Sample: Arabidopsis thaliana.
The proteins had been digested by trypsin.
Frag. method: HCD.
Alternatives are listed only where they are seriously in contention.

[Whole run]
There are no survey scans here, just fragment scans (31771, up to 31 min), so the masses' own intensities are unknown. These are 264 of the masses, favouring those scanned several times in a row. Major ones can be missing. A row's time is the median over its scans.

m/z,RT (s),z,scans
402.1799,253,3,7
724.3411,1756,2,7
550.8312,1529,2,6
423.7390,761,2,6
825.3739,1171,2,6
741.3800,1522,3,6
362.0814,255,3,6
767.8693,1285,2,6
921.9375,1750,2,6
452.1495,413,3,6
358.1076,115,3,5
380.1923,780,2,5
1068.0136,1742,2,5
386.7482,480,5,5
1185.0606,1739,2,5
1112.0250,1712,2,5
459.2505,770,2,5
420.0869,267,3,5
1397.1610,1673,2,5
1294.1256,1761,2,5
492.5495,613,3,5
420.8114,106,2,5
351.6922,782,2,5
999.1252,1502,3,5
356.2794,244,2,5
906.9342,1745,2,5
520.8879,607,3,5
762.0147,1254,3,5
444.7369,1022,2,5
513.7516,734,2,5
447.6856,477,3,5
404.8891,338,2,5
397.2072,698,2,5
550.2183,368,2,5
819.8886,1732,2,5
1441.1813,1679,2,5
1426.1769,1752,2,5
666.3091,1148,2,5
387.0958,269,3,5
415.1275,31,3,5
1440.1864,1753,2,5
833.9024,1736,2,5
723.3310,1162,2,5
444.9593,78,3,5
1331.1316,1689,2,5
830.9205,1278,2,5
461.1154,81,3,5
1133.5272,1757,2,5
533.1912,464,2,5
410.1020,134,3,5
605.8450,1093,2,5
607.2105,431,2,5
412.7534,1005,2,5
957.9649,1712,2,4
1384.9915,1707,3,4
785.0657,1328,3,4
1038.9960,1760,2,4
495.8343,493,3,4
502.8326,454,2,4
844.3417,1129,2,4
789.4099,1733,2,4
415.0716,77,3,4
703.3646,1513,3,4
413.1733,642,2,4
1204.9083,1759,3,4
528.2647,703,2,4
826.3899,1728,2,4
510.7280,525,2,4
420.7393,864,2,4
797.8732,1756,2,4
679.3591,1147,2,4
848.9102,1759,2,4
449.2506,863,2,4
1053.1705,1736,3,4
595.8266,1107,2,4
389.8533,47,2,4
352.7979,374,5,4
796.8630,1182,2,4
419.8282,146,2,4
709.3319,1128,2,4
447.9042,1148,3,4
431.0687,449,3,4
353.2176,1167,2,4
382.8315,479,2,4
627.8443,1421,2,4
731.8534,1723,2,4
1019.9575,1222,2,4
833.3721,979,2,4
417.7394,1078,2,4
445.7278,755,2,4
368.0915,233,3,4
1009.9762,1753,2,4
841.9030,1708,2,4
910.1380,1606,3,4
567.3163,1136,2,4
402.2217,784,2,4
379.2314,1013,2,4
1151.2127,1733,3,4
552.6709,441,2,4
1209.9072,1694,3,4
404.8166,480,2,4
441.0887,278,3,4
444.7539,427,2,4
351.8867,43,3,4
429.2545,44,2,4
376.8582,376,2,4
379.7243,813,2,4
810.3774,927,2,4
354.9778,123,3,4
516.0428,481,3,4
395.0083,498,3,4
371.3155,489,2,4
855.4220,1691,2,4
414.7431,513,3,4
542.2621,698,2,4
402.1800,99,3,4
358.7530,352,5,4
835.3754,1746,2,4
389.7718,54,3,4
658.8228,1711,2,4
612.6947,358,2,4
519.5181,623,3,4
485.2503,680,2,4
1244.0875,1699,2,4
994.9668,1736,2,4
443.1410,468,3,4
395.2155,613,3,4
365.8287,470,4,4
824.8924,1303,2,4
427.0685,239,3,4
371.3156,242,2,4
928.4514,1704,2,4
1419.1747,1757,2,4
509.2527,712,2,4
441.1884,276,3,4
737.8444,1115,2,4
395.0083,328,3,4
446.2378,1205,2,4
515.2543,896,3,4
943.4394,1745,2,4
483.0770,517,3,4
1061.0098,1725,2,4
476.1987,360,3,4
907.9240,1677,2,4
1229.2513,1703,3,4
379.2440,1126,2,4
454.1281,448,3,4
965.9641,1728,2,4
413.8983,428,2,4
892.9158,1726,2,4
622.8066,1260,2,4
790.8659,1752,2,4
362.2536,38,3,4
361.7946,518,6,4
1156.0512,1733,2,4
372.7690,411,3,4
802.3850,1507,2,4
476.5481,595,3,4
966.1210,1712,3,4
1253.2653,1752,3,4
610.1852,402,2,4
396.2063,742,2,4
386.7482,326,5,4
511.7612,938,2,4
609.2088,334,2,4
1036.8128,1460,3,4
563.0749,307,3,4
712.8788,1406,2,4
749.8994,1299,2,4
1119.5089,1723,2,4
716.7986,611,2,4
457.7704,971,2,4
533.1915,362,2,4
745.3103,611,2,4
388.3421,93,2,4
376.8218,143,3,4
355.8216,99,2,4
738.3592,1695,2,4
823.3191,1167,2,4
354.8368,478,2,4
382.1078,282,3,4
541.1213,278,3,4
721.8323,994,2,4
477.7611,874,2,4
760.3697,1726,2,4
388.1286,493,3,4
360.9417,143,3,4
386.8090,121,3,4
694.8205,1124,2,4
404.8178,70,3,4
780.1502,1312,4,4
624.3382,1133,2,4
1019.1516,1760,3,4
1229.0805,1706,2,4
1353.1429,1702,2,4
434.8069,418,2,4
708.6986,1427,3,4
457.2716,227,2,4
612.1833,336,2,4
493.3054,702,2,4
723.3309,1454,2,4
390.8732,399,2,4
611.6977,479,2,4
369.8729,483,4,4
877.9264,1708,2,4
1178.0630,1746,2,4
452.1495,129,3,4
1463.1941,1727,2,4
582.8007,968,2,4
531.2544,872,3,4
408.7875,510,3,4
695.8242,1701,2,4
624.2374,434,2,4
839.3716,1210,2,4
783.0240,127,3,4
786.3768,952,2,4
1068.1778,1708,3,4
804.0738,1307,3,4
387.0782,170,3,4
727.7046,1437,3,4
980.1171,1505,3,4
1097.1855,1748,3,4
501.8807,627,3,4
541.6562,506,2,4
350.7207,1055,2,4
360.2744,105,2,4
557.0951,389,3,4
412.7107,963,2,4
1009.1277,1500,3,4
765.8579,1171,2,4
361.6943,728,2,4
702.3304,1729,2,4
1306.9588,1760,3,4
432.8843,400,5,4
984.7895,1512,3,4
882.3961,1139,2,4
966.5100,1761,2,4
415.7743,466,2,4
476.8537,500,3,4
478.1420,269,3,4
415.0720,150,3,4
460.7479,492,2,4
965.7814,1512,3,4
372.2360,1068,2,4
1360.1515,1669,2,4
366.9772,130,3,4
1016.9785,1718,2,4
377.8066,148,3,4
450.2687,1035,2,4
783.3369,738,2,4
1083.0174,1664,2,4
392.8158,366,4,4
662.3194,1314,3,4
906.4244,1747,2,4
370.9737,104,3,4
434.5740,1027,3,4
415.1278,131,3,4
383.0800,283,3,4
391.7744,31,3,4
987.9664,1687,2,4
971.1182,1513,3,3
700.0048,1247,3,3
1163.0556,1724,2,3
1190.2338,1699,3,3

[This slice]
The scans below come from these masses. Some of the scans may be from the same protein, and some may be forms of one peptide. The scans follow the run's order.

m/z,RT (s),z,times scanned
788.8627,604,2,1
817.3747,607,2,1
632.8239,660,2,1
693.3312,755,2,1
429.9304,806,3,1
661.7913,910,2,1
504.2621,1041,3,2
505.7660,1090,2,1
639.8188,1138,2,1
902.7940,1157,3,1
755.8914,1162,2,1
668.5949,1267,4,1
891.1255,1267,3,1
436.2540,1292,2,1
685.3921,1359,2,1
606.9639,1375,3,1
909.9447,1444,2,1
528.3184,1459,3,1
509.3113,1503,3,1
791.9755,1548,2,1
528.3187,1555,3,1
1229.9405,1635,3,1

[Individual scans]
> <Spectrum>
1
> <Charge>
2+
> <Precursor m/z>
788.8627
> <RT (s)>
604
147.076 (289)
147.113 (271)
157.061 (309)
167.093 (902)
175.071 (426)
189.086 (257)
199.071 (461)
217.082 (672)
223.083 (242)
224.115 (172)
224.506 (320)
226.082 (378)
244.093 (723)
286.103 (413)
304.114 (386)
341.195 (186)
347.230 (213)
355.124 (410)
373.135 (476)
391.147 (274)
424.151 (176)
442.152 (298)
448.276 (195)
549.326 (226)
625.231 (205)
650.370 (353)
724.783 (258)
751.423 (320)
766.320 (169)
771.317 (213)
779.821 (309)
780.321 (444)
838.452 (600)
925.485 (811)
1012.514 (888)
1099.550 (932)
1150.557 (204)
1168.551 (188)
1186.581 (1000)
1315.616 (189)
Call: SSSESSSSSTTTTTVK 99%
Source protein: DUF1216 domain-containing protein (At3g28830, A0A654FDI8)
Matched peaks:
y1: 147.113
y3: 347.230
y4: 448.276
y5: 549.326
y6: 650.370
y7: 751.423
y8: 838.452
y9: 925.485
y10: 1012.514
y11: 1099.550
y12: 1186.581
y13: 1315.616
b2: 175.071
b4: 391.147
b2-H2O: 157.061
b3-H2O: 244.093
b4-H2O: 373.135
a2: 147.076
internal ST: 189.086
internal SE-H2O: 199.071
internal SE: 217.082
internal SSE-H2O: 286.103
internal SSE: 304.114

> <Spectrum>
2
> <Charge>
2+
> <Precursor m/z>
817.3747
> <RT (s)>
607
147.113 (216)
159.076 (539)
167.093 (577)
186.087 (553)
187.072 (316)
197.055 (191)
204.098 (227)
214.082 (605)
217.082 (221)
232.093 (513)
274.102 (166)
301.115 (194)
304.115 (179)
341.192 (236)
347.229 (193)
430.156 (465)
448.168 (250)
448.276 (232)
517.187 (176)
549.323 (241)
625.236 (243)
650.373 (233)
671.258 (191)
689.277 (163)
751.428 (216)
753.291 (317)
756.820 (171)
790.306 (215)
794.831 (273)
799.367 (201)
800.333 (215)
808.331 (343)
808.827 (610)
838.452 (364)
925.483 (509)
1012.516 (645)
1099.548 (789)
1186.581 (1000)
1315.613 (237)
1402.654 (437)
Relative to scan 1, the neutral mass is about 57.02 Da heavier. The peaks in common include scan 1's y5, y6, y8, y9, y10, y11, y12 and y13. Moved by the same mass: scan 1's b2 to 232.093, b4 to 448.168.
Call: (cam)-SSSESSSSSTTTTTVK 60%; or something unlisted 40%
Source protein: DUF1216 domain-containing protein (At3g28830, A0A654FDI8), if the peptide is right
Matched peaks:
y1: 147.113
y3: 347.229
y4: 448.276
y5: 549.323
y6: 650.373
y8: 838.452
y9: 925.483
y10: 1012.516
y11: 1099.548
y12: 1186.581
y13: 1315.613
y14: 1402.654
b2: 232.093
b4: 448.168
b2-H2O: 214.082
b3-H2O: 301.115
b4-H2O: 430.156
b5-H2O: 517.187
a2: 204.098
internal SE: 217.082
internal SSE: 304.115

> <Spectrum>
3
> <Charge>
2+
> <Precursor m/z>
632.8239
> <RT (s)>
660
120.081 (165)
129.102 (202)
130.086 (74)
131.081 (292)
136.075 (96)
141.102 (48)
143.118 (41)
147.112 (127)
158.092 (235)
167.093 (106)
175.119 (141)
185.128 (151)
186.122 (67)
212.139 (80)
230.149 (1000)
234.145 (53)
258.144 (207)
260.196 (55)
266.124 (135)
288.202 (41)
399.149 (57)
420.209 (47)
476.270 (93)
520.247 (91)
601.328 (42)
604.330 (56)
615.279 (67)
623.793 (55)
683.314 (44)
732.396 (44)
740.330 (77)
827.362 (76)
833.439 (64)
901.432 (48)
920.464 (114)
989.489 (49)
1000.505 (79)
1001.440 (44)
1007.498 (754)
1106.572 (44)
Call: (cam)-TVSSTQQSELK 60%; or something unlisted 40%
Source protein: DUF1216 domain-containing protein (At3g28830, A0A654FDI8), if the peptide is right
Matched peaks:
y1: 147.112
y2: 260.196
y4: 476.270
y5: 604.330
y7: 833.439
y8: 920.464
y9: 1007.498
y10: 1106.572
b2: 258.144
y1-H2O: 129.102
y1-NH3: 130.086
y9-H2O: 989.489
a1: 131.081
a2: 230.149

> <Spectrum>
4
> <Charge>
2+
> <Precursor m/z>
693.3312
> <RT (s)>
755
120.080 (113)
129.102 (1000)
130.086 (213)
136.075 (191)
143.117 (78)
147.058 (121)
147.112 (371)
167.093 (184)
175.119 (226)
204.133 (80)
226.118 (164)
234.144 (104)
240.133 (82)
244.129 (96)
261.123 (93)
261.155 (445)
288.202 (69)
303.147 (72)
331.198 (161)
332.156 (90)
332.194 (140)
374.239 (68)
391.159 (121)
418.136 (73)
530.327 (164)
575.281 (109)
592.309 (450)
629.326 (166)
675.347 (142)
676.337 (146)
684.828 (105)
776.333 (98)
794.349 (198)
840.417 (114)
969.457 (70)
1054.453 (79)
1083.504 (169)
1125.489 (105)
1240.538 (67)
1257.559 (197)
Call: KC(pam)NEFTPYANK 90%
Source protein: DUF1216 domain-containing protein (At3g28830, A0A654FDI8)
Matched peaks:
y1: 147.112
y2: 261.155
y3: 332.194
y5: 592.309
y7: 840.417
y8: 969.457
y9: 1083.504
y10: 1257.559
b2: 303.147
b6: 794.349
b8: 1054.453
b9: 1125.489
y1-H2O: 129.102
y1-NH3: 130.086
y2-NH3: 244.129
y5-NH3: 575.281
y6-H2O: 675.347
y6-NH3: 676.337
y10-NH3: 1240.538
b6-H2O: 776.333
precursor-NH3^2+: 684.828
internal PY: 261.123
internal NEF: 391.159
internal C(pam)NE: 418.136
immonium F: 120.080
immonium Y: 136.075

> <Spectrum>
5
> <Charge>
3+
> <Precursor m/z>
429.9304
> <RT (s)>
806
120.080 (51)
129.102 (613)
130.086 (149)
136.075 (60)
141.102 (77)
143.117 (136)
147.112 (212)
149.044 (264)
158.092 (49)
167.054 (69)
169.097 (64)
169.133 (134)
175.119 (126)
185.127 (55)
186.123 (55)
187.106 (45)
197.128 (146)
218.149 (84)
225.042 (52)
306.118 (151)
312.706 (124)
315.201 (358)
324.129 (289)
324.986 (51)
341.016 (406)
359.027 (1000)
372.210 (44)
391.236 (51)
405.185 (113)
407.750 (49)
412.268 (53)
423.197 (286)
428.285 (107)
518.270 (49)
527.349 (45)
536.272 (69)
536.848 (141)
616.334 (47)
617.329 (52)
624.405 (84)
Call: EH(cam)VIKPVIPAK 40%; or (cam)-EHVIKPVIPAK 15%; or E(cam)HVIKPVIPAK 15%; or something unlisted 30%
Source protein: S-adenosylmethionine synthase 3 (METK3, Q9SJL8), if the peptide is right
Matched peaks for the leading candidate:
y1: 147.112
y2: 218.149
y3: 315.201
y4: 428.285
y5: 527.349
y6: 624.405
y6^2+: 312.706
b2: 324.129
b3: 423.197
y1-H2O: 129.102
y1-NH3: 130.086
b2-H2O: 306.118
b3-H2O: 405.185
b4-H2O: 518.270
b6-H2O^2+: 372.210

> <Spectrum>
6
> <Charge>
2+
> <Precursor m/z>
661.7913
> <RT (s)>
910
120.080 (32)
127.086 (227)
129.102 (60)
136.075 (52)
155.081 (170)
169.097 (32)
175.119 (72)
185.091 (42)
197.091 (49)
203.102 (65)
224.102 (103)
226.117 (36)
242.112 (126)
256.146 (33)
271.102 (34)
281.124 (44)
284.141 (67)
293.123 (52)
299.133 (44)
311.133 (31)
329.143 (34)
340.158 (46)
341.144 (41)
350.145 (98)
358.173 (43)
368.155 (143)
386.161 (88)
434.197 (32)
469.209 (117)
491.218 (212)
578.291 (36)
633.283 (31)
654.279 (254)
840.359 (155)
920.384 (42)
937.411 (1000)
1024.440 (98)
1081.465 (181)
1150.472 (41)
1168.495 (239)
Call: GPSGSPWYGSD(cam)R 75%; or something unlisted 25%
Source protein: Chlorophyll a-b binding protein 2, chloroplastic (LHCB1.1, P0CJ48) (or a close relative), if the peptide is right
Matched peaks:
y1: 175.119
y3: 434.197
y4: 491.218
y5: 654.279
y6: 840.359
y7: 937.411
y7^2+: 469.209
y8: 1024.440
y9: 1081.465
y10: 1168.495
y11^2+: 633.283
b2: 155.081
b3: 242.112
b4: 299.133
b5: 386.161
y7-NH3: 920.384
b3-H2O: 224.102
b4-H2O: 281.124
b5-H2O: 368.155
a2: 127.086
internal PS: 185.091
internal PSGS: 329.143
immonium Y: 136.075

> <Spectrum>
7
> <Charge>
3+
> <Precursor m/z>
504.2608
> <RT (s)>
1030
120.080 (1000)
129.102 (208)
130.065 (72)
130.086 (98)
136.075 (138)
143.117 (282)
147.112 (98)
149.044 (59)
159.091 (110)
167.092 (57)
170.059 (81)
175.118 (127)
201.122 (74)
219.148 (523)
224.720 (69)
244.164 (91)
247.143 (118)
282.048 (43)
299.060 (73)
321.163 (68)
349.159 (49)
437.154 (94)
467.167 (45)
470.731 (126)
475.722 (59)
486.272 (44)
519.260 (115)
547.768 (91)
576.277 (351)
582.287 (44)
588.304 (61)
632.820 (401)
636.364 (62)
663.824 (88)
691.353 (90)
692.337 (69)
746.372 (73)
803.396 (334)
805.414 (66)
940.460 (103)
Call: FVIGGPHGD(cam)AGLTGR 65%; or something unlisted 35%
Source protein: S-adenosylmethionine synthase 3 (METK3, Q9SJL8) (or a close relative), if the peptide is right
Matched peaks:
y1: 175.118
y7: 746.372
y8: 803.396
y9: 940.460
y9^2+: 470.731
y10^2+: 519.260
y11^2+: 547.768
y12^2+: 576.277
y13^2+: 632.820
b2: 247.143
a2: 219.148
internal GGPH: 349.159
immonium F: 120.080

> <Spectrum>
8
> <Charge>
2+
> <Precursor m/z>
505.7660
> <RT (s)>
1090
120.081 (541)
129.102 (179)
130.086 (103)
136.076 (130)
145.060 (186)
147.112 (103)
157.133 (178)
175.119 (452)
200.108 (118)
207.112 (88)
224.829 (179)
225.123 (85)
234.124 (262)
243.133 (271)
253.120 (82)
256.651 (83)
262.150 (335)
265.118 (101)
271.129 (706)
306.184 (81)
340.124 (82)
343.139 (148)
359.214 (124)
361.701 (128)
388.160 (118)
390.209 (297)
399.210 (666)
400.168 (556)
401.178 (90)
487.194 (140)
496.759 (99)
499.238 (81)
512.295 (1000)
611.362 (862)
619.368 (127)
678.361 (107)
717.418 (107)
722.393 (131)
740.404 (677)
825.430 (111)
Call: (fo)-ELEVIHSR 90%
Source protein: Chlorophyll a-b binding protein 2, chloroplastic (LHCB1.1, P0CJ48) (or a close relative)
Matched peaks:
y1: 175.119
y2: 262.150
y3: 399.210
y4: 512.295
y4^2+: 256.651
y5: 611.362
y5^2+: 306.184
y6: 740.404
b2: 271.129
b3: 400.168
b4: 499.238
y6-H2O: 722.393
y6-H2O^2+: 361.701
b2-H2O: 253.120
a2: 243.133
precursor-H2O^2+: 496.759

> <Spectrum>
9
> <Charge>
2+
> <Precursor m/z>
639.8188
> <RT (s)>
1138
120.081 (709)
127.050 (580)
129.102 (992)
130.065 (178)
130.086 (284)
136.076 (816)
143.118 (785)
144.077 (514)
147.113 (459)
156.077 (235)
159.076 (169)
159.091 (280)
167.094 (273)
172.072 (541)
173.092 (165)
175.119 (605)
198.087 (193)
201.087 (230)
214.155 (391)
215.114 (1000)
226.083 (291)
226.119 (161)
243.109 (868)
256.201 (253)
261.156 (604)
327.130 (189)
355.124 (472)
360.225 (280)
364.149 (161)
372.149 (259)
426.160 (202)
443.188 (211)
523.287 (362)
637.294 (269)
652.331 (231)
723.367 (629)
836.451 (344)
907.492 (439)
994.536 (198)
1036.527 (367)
Call: (cam)-NAEALAEYVNK 65%; or something unlisted 35%
Source protein: Protein disulfide-isomerase like 2-1 (PDIL2-1, O22263), if the peptide is right
Matched peaks:
y1: 147.113
y2: 261.156
y3: 360.225
y4: 523.287
y5: 652.331
y6: 723.367
y7: 836.451
y8: 907.492
y9: 1036.527
b1: 172.072
b2: 243.109
b3: 372.149
b4: 443.188
y1-H2O: 129.102
y1-NH3: 130.086
b2-NH3: 226.083
b3-NH3: 355.124
b4-NH3: 426.160
a1: 144.077
a2: 215.114
internal AE-CO: 173.092
internal AE: 201.087
internal AEY: 364.149
immonium Y: 136.076

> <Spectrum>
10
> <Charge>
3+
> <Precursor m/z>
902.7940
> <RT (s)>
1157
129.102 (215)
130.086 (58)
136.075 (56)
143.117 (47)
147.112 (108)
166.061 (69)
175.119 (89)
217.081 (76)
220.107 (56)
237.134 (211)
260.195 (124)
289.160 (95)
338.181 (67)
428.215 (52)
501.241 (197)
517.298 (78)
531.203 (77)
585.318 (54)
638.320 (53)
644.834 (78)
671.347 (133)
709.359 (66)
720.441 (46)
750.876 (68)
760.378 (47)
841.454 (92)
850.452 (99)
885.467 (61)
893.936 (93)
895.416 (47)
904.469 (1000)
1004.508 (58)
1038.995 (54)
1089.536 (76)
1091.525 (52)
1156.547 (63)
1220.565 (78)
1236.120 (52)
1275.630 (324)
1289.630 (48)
Call: unknown

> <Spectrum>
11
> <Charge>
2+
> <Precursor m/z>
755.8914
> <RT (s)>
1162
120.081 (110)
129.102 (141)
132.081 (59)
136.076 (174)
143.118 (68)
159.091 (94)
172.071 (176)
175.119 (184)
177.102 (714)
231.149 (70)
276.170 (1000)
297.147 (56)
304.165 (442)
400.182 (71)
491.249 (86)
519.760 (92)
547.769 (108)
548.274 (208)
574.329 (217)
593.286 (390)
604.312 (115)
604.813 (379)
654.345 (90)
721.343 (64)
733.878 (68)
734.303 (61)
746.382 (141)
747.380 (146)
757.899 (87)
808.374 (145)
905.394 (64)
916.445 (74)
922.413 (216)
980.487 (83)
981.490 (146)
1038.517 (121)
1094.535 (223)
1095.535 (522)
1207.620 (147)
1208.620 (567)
Call: (cam)-FVIGGPHGDAGLTGR 30%; or something unlisted 70%
Source protein: S-adenosylmethionine synthase 3 (METK3, Q9SJL8) (or a close relative), if the peptide is right
Matched peaks:
y1: 175.119
y6: 574.329
y8: 746.382
y10: 980.487
y12: 1094.535
y12^2+: 547.769
y13: 1207.620
y13^2+: 604.312
b2: 304.165
a1: 177.102
a2: 276.170
precursor-NH3^2+: 747.380
immonium F: 120.081

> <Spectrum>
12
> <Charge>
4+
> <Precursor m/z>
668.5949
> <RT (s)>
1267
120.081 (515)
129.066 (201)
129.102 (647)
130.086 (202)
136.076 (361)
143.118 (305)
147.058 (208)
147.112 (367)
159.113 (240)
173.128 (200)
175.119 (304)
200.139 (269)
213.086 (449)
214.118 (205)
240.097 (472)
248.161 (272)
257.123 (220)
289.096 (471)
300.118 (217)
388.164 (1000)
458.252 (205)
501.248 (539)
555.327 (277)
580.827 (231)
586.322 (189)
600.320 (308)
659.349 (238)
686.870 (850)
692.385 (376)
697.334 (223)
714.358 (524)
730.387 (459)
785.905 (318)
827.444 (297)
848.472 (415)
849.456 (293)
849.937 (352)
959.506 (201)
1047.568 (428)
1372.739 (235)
Call: C(pam)NVLVNIEQQSPDIAQGVHGHLTK 75%; or something unlisted 25%
Source protein: S-adenosylmethionine synthase 3 (METK3, Q9SJL8), if the peptide is right
Matched peaks:
y1: 147.112
y2: 248.161
y5: 555.327
y6: 692.385
y8: 848.472
y10: 1047.568
y11^2+: 580.827
y13: 1372.739
y13^2+: 686.870
y13^3+: 458.252
y14^2+: 730.387
b2: 289.096
b3: 388.164
b4: 501.248
b5: 600.320
b6: 714.358
b7: 827.444
y1-H2O: 129.102
y1-NH3: 130.086
y9-NH3: 959.506
y15-NH3^2+: 785.905
y16-NH3^2+: 849.937
b6-NH3: 697.334
a1: 147.058
internal PD: 213.086
internal NV: 214.118
internal QQ: 257.123
internal SPD: 300.118

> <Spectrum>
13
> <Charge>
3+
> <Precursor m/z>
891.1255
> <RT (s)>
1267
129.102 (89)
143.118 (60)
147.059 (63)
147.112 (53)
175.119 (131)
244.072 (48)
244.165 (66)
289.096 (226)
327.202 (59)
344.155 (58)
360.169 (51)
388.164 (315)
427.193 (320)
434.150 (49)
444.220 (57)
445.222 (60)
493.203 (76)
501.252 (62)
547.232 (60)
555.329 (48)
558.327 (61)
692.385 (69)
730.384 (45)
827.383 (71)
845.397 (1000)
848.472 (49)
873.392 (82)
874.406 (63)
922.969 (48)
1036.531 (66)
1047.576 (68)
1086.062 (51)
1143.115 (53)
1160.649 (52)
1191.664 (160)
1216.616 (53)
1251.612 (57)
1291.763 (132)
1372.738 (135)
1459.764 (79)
Call: C(pam)NVLVNIEQQSPDIAQGVHGHLTK 75%; or something unlisted 25%
Source protein: S-adenosylmethionine synthase 3 (METK3, Q9SJL8), if the peptide is right
Matched peaks:
y1: 147.112
y5: 555.329
y6: 692.385
y8: 848.472
y10: 1047.576
y11: 1160.649
y13: 1372.738
y14: 1459.764
y14^2+: 730.384
y17^2+: 922.969
y19^2+: 1036.531
y20^2+: 1086.062
b2: 289.096
b3: 388.164
b4: 501.252
y1-H2O: 129.102
a1: 147.059
a3: 360.169
internal NVL: 327.202
internal QQS: 344.155

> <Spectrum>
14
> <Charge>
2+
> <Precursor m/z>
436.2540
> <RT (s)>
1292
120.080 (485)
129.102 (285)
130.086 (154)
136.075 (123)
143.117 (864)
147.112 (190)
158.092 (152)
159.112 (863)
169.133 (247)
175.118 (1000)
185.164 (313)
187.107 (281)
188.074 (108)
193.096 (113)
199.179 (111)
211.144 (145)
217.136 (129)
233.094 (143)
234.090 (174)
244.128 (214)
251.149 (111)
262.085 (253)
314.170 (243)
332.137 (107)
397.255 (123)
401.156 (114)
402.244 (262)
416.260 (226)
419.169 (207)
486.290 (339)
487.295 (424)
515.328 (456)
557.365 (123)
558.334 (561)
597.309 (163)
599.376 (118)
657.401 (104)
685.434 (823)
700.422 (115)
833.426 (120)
Call: (fo)-SVVAAGLAR 80%; or S(fo)VVAAGLAR 5%; or something unlisted 15%
Source protein: S-adenosylmethionine synthase 3 (METK3, Q9SJL8)
Matched peaks for the leading candidate:
y1: 175.118
y4: 416.260
y5: 487.295
y6: 558.334
y7: 657.401
b3: 314.170
y1-NH3: 158.092
a2: 187.107

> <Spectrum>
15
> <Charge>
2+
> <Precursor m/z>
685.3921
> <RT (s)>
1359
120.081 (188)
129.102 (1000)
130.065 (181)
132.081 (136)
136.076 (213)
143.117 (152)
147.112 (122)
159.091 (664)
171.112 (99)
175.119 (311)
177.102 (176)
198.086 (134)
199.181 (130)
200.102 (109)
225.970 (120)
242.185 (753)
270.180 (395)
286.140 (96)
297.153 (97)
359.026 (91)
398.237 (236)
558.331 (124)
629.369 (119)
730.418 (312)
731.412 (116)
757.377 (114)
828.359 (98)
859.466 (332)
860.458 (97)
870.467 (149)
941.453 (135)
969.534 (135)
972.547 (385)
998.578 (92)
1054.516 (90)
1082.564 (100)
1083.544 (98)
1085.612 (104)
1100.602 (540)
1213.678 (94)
Call: (cam)-VLQLETAAGAAIR 75%; or something unlisted 25%
Source protein: UTP--glucose-1-phosphate uridylyltransferase 2 (UGP2, Q9M9P3) (or a close relative), if the peptide is right
Matched peaks:
y1: 175.119
y6: 558.331
y7: 629.369
y8: 730.418
y9: 859.466
y10: 972.547
y11: 1100.602
y12: 1213.678
b2: 270.180
b3: 398.237
b11: 1082.564
a1: 129.102
a2: 242.185
internal AAG: 200.102

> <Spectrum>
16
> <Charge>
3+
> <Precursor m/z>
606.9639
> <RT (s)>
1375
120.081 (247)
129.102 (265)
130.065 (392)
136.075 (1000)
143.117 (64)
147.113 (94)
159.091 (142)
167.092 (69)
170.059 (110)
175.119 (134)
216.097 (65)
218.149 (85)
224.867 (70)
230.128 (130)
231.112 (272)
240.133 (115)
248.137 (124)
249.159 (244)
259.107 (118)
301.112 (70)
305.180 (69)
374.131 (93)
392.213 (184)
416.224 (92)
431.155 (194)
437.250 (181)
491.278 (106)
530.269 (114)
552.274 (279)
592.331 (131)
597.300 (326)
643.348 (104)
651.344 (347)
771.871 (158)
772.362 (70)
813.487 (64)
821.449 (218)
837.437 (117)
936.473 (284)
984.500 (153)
Call: YLDDNTIFH(cam)LNPSGR 90%
Source protein: S-adenosylmethionine synthase 3 (METK3, Q9SJL8)
Matched peaks:
y1: 175.119
y4: 416.224
y5: 530.269
y6: 643.348
y7: 837.437
y8: 984.500
y13^2+: 771.871
a2: 249.159
immonium F: 120.081
immonium Y: 136.075

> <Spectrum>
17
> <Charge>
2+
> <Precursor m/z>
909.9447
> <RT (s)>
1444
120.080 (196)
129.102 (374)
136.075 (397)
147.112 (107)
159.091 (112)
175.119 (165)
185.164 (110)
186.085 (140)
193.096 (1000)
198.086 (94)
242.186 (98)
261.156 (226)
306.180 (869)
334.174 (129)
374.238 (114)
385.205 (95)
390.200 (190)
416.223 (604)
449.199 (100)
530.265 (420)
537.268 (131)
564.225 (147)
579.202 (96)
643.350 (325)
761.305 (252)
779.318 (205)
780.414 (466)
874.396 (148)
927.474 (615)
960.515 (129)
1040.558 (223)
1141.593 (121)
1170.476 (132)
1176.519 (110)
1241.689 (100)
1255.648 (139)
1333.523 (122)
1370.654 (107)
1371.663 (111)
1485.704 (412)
The same neutral mass as scan 16, in a different charge state. A modification may sit on another residue here, which would move the fragments between the two sites. Recurring here: that scan's y1, y4, y5 and y6.
Call: (cam)-YLDDNTIFHLNPSGR 65%; or something unlisted 35%
Source protein: S-adenosylmethionine synthase 3 (METK3, Q9SJL8), if the peptide is right
Matched peaks:
y1: 175.119
y4: 416.223
y5: 530.265
y6: 643.350
y7: 780.414
y8: 927.474
y9: 1040.558
y10: 1141.593
y11: 1255.648
y12: 1370.654
y13: 1485.704
b2: 334.174
b3: 449.199
b4: 564.225
b6: 779.318
b9: 1176.519
b6-H2O: 761.305
b7-H2O: 874.396
a1: 193.096
a2: 306.180
internal IF: 261.156
immonium F: 120.080
immonium Y: 136.075
y12 isotope: 1371.663

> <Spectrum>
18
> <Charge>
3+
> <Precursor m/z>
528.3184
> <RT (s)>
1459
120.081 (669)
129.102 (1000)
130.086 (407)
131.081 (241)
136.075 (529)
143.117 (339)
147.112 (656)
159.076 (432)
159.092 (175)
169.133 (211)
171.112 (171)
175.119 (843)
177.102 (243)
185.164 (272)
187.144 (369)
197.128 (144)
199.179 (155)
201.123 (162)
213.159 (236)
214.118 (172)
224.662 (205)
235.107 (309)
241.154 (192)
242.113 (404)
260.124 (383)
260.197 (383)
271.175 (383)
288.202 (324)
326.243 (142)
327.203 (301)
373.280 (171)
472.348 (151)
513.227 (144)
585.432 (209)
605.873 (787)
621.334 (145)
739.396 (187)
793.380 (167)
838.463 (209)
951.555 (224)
Call: TGTIPDKD(cam)ILVLIK 35%; or TGTIPD(cam)KDILVLIK 35%; or something unlisted 30%
Source protein: S-adenosylmethionine synthase 3 (METK3, Q9SJL8), if the peptide is right
Matched peaks for the leading candidate:
y1: 147.112
y2: 260.197
y3: 373.280
y3^2+: 187.144
y4: 472.348
y5: 585.432
y10^2+: 605.873
b2: 159.076
b3: 260.124
y1-H2O: 129.102
y1-NH3: 130.086
b3-H2O: 242.113
a2: 131.081
internal ILV: 326.243
internal PDKD(cam): 513.227
internal PDKD(cam)IL: 739.396

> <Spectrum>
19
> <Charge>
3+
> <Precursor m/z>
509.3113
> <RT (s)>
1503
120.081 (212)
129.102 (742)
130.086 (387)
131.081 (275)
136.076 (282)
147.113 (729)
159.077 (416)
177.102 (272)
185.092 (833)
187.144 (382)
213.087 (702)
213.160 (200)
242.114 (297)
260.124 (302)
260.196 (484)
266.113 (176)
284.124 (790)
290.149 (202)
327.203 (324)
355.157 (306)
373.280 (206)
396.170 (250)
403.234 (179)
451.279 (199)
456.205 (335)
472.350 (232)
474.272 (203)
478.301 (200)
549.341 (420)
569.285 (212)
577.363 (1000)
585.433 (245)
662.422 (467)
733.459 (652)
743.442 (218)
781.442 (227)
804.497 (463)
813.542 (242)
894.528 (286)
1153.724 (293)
Call: TGTIPDKDILVLIK 99%
Source protein: S-adenosylmethionine synthase 3 (METK3, Q9SJL8)
Matched peaks:
y1: 147.113
y2: 260.196
y3: 373.280
y3^2+: 187.144
y4: 472.350
y5: 585.433
y7: 813.542
y10: 1153.724
y10^2+: 577.363
b2: 159.077
b3: 260.124
y1-H2O: 129.102
y1-NH3: 130.086
b3-H2O: 242.114
a2: 131.081
internal PDKD: 456.205
Apparently also in the isolation window: DPAALAFAIK, charge 2, m/z 508.79; its peaks: b2 213.087, b3 284.124, y4 478.301, y5 549.341, y6 662.422, y7 733.459, y8 804.497

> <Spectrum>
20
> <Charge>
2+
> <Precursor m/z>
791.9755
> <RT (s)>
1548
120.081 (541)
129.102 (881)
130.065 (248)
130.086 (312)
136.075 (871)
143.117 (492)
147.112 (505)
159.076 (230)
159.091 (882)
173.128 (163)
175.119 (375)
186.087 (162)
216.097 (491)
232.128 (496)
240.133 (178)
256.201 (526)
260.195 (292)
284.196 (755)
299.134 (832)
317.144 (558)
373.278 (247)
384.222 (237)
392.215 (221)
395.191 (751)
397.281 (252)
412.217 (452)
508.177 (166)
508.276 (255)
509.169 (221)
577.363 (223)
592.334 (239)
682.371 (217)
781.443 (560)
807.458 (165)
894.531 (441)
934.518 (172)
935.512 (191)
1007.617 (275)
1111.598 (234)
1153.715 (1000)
Compared with scan 19, the neutral mass is about 57.02 Da heavier. Recurring here: scan 19's y1, y2, y3, y10 and y10^2+. Shifted by that mass: that scan's b2 to 216.097, b3 to 317.144.
Call: (cam)-TGTIPDKDILVLIK 85%; or something unlisted 15%
Source protein: S-adenosylmethionine synthase 3 (METK3, Q9SJL8)
Matched peaks:
y1: 147.112
y2: 260.195
y3: 373.278
y10: 1153.715
y10^2+: 577.363
b1: 159.076
b2: 216.097
b3: 317.144
b10: 1111.598
y1-H2O: 129.102
y1-NH3: 130.086
b3-H2O: 299.134
b4-H2O: 412.217
internal PDKDIL: 682.371

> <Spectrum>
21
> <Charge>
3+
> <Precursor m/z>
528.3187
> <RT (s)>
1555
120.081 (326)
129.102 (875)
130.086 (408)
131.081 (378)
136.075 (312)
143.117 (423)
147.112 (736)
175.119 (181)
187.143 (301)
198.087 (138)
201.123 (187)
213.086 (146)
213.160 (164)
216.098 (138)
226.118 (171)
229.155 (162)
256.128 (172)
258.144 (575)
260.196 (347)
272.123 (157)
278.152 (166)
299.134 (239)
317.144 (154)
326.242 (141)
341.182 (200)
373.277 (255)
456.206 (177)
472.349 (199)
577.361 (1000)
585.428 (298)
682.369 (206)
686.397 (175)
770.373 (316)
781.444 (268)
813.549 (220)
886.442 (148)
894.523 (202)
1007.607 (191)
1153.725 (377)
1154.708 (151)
The same neutral mass as scan 20, in a different charge state and at about the same time. The peaks in common include that scan's b2, b3, y1, y2, y3, y10 and y10^2+.
Call: (cam)-TGTIPDKDILVLIK 70%; or something unlisted 30%
Source protein: S-adenosylmethionine synthase 3 (METK3, Q9SJL8), if the peptide is right
Matched peaks:
y1: 147.112
y2: 260.196
y3: 373.277
y3^2+: 187.143
y4: 472.349
y5: 585.428
y7: 813.549
y10: 1153.725
y10^2+: 577.361
b2: 216.098
b3: 317.144
y1-H2O: 129.102
y1-NH3: 130.086
b2-H2O: 198.087
b3-H2O: 299.134
a1: 131.081
internal PD: 213.086
internal LV: 213.160
internal ILV: 326.242
internal PDK: 341.182
internal PDKD: 456.206

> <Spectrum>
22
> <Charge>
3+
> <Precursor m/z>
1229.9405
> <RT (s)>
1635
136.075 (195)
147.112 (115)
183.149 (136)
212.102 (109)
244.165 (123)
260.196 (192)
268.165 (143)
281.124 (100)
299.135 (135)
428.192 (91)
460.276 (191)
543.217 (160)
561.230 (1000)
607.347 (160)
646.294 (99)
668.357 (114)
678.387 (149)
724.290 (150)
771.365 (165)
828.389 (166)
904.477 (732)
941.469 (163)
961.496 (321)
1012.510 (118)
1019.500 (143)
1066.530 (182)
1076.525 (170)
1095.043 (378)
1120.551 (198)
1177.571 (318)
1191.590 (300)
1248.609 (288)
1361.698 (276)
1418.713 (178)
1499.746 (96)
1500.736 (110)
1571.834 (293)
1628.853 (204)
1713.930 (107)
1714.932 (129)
Call: VAGNGPLGEAEDLLYPGGSFDPLGLATD(cam)PEAFAELK 30%; or something unlisted 70%
Source protein: Chlorophyll a-b binding protein 2, chloroplastic (LHCB1.1, P0CJ48) (or a close relative), if the peptide is right
Matched peaks:
y1: 147.112
y2: 260.196
y4: 460.276
y5: 607.347
y6: 678.387
y8: 904.477
y9: 1076.525
y10: 1177.571
y11: 1248.609
y12: 1361.698
y13: 1418.713
y15: 1628.853
y21^2+: 1095.043
b15: 1499.746
internal PGG: 212.102
internal GPL: 268.165
internal PGGS: 299.135
internal PGGSFD: 561.230
immonium Y: 136.075

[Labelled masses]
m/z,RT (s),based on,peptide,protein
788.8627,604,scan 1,SSSESSSSSTTTTTVK,DUF1216 domain-containing protein (A0A654FDI8)
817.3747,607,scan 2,(cam)-SSSESSSSSTTTTTVK (uncertain),"DUF1216 domain-containing protein (A0A654FDI8), if the peptide is right"
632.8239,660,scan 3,(cam)-TVSSTQQSELK (uncertain),"DUF1216 domain-containing protein (A0A654FDI8), if the peptide is right"
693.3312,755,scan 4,KC(pam)NEFTPYANK,DUF1216 domain-containing protein (A0A654FDI8)
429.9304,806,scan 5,EH(cam)VIKPVIPAK (only a guess),"METK3, if the peptide is right"
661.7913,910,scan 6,GPSGSPWYGSD(cam)R (uncertain),"LHCB1.1 (or a close relative), if the peptide is right"
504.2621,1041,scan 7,FVIGGPHGD(cam)AGLTGR (uncertain),"METK3 (or a close relative), if the peptide is right"
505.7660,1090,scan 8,(fo)-ELEVIHSR,LHCB1.1 (or a close relative)
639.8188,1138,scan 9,(cam)-NAEALAEYVNK (uncertain),"PDIL2-1, if the peptide is right"
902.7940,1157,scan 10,unassigned,-
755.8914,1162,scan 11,(cam)-FVIGGPHGDAGLTGR (only a guess),"METK3 (or a close relative), if the peptide is right"
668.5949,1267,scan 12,C(pam)NVLVNIEQQSPDIAQGVHGHLTK (uncertain),"METK3, if the peptide is right"
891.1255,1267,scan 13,C(pam)NVLVNIEQQSPDIAQGVHGHLTK (uncertain),"METK3, if the peptide is right"
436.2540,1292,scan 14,(fo)-SVVAAGLAR (site uncertain),METK3
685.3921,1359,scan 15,(cam)-VLQLETAAGAAIR (uncertain),"UGP2 (or a close relative), if the peptide is right"
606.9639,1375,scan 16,YLDDNTIFH(cam)LNPSGR,METK3
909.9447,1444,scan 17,(cam)-YLDDNTIFHLNPSGR (uncertain),"METK3, if the peptide is right"
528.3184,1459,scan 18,TGTIPDKD(cam)ILVLIK (only a guess),"METK3, if the peptide is right"
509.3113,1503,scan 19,TGTIPDKDILVLIK,METK3
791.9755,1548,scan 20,(cam)-TGTIPDKDILVLIK,METK3
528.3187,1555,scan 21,(cam)-TGTIPDKDILVLIK (uncertain),"METK3, if the peptide is right"
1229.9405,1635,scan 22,VAGNGPLGEAEDLLYPGGSFDPLGLATD(cam)PEAFAELK (only a guess),"LHCB1.1 (or a close relative), if the peptide is right"

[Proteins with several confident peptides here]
- Scans 1 and 4: 2 peptides of DUF1216 domain-containing protein (At3g28830, A0A654FDI8). These scans cover residues 39-49 and 355-370 of its 539 residues. Scans 2 and 3 may belong here too.
- Scans 14, 16, 19 and 20: 3 peptides of S-adenosylmethionine synthase 3 (METK3, Q9SJL8). These scans cover residues 223-237, 292-300 and 325-338 of its 390 residues. Scans 5, 7, 11, 12, 13, 17, 18 and 21 may belong here too.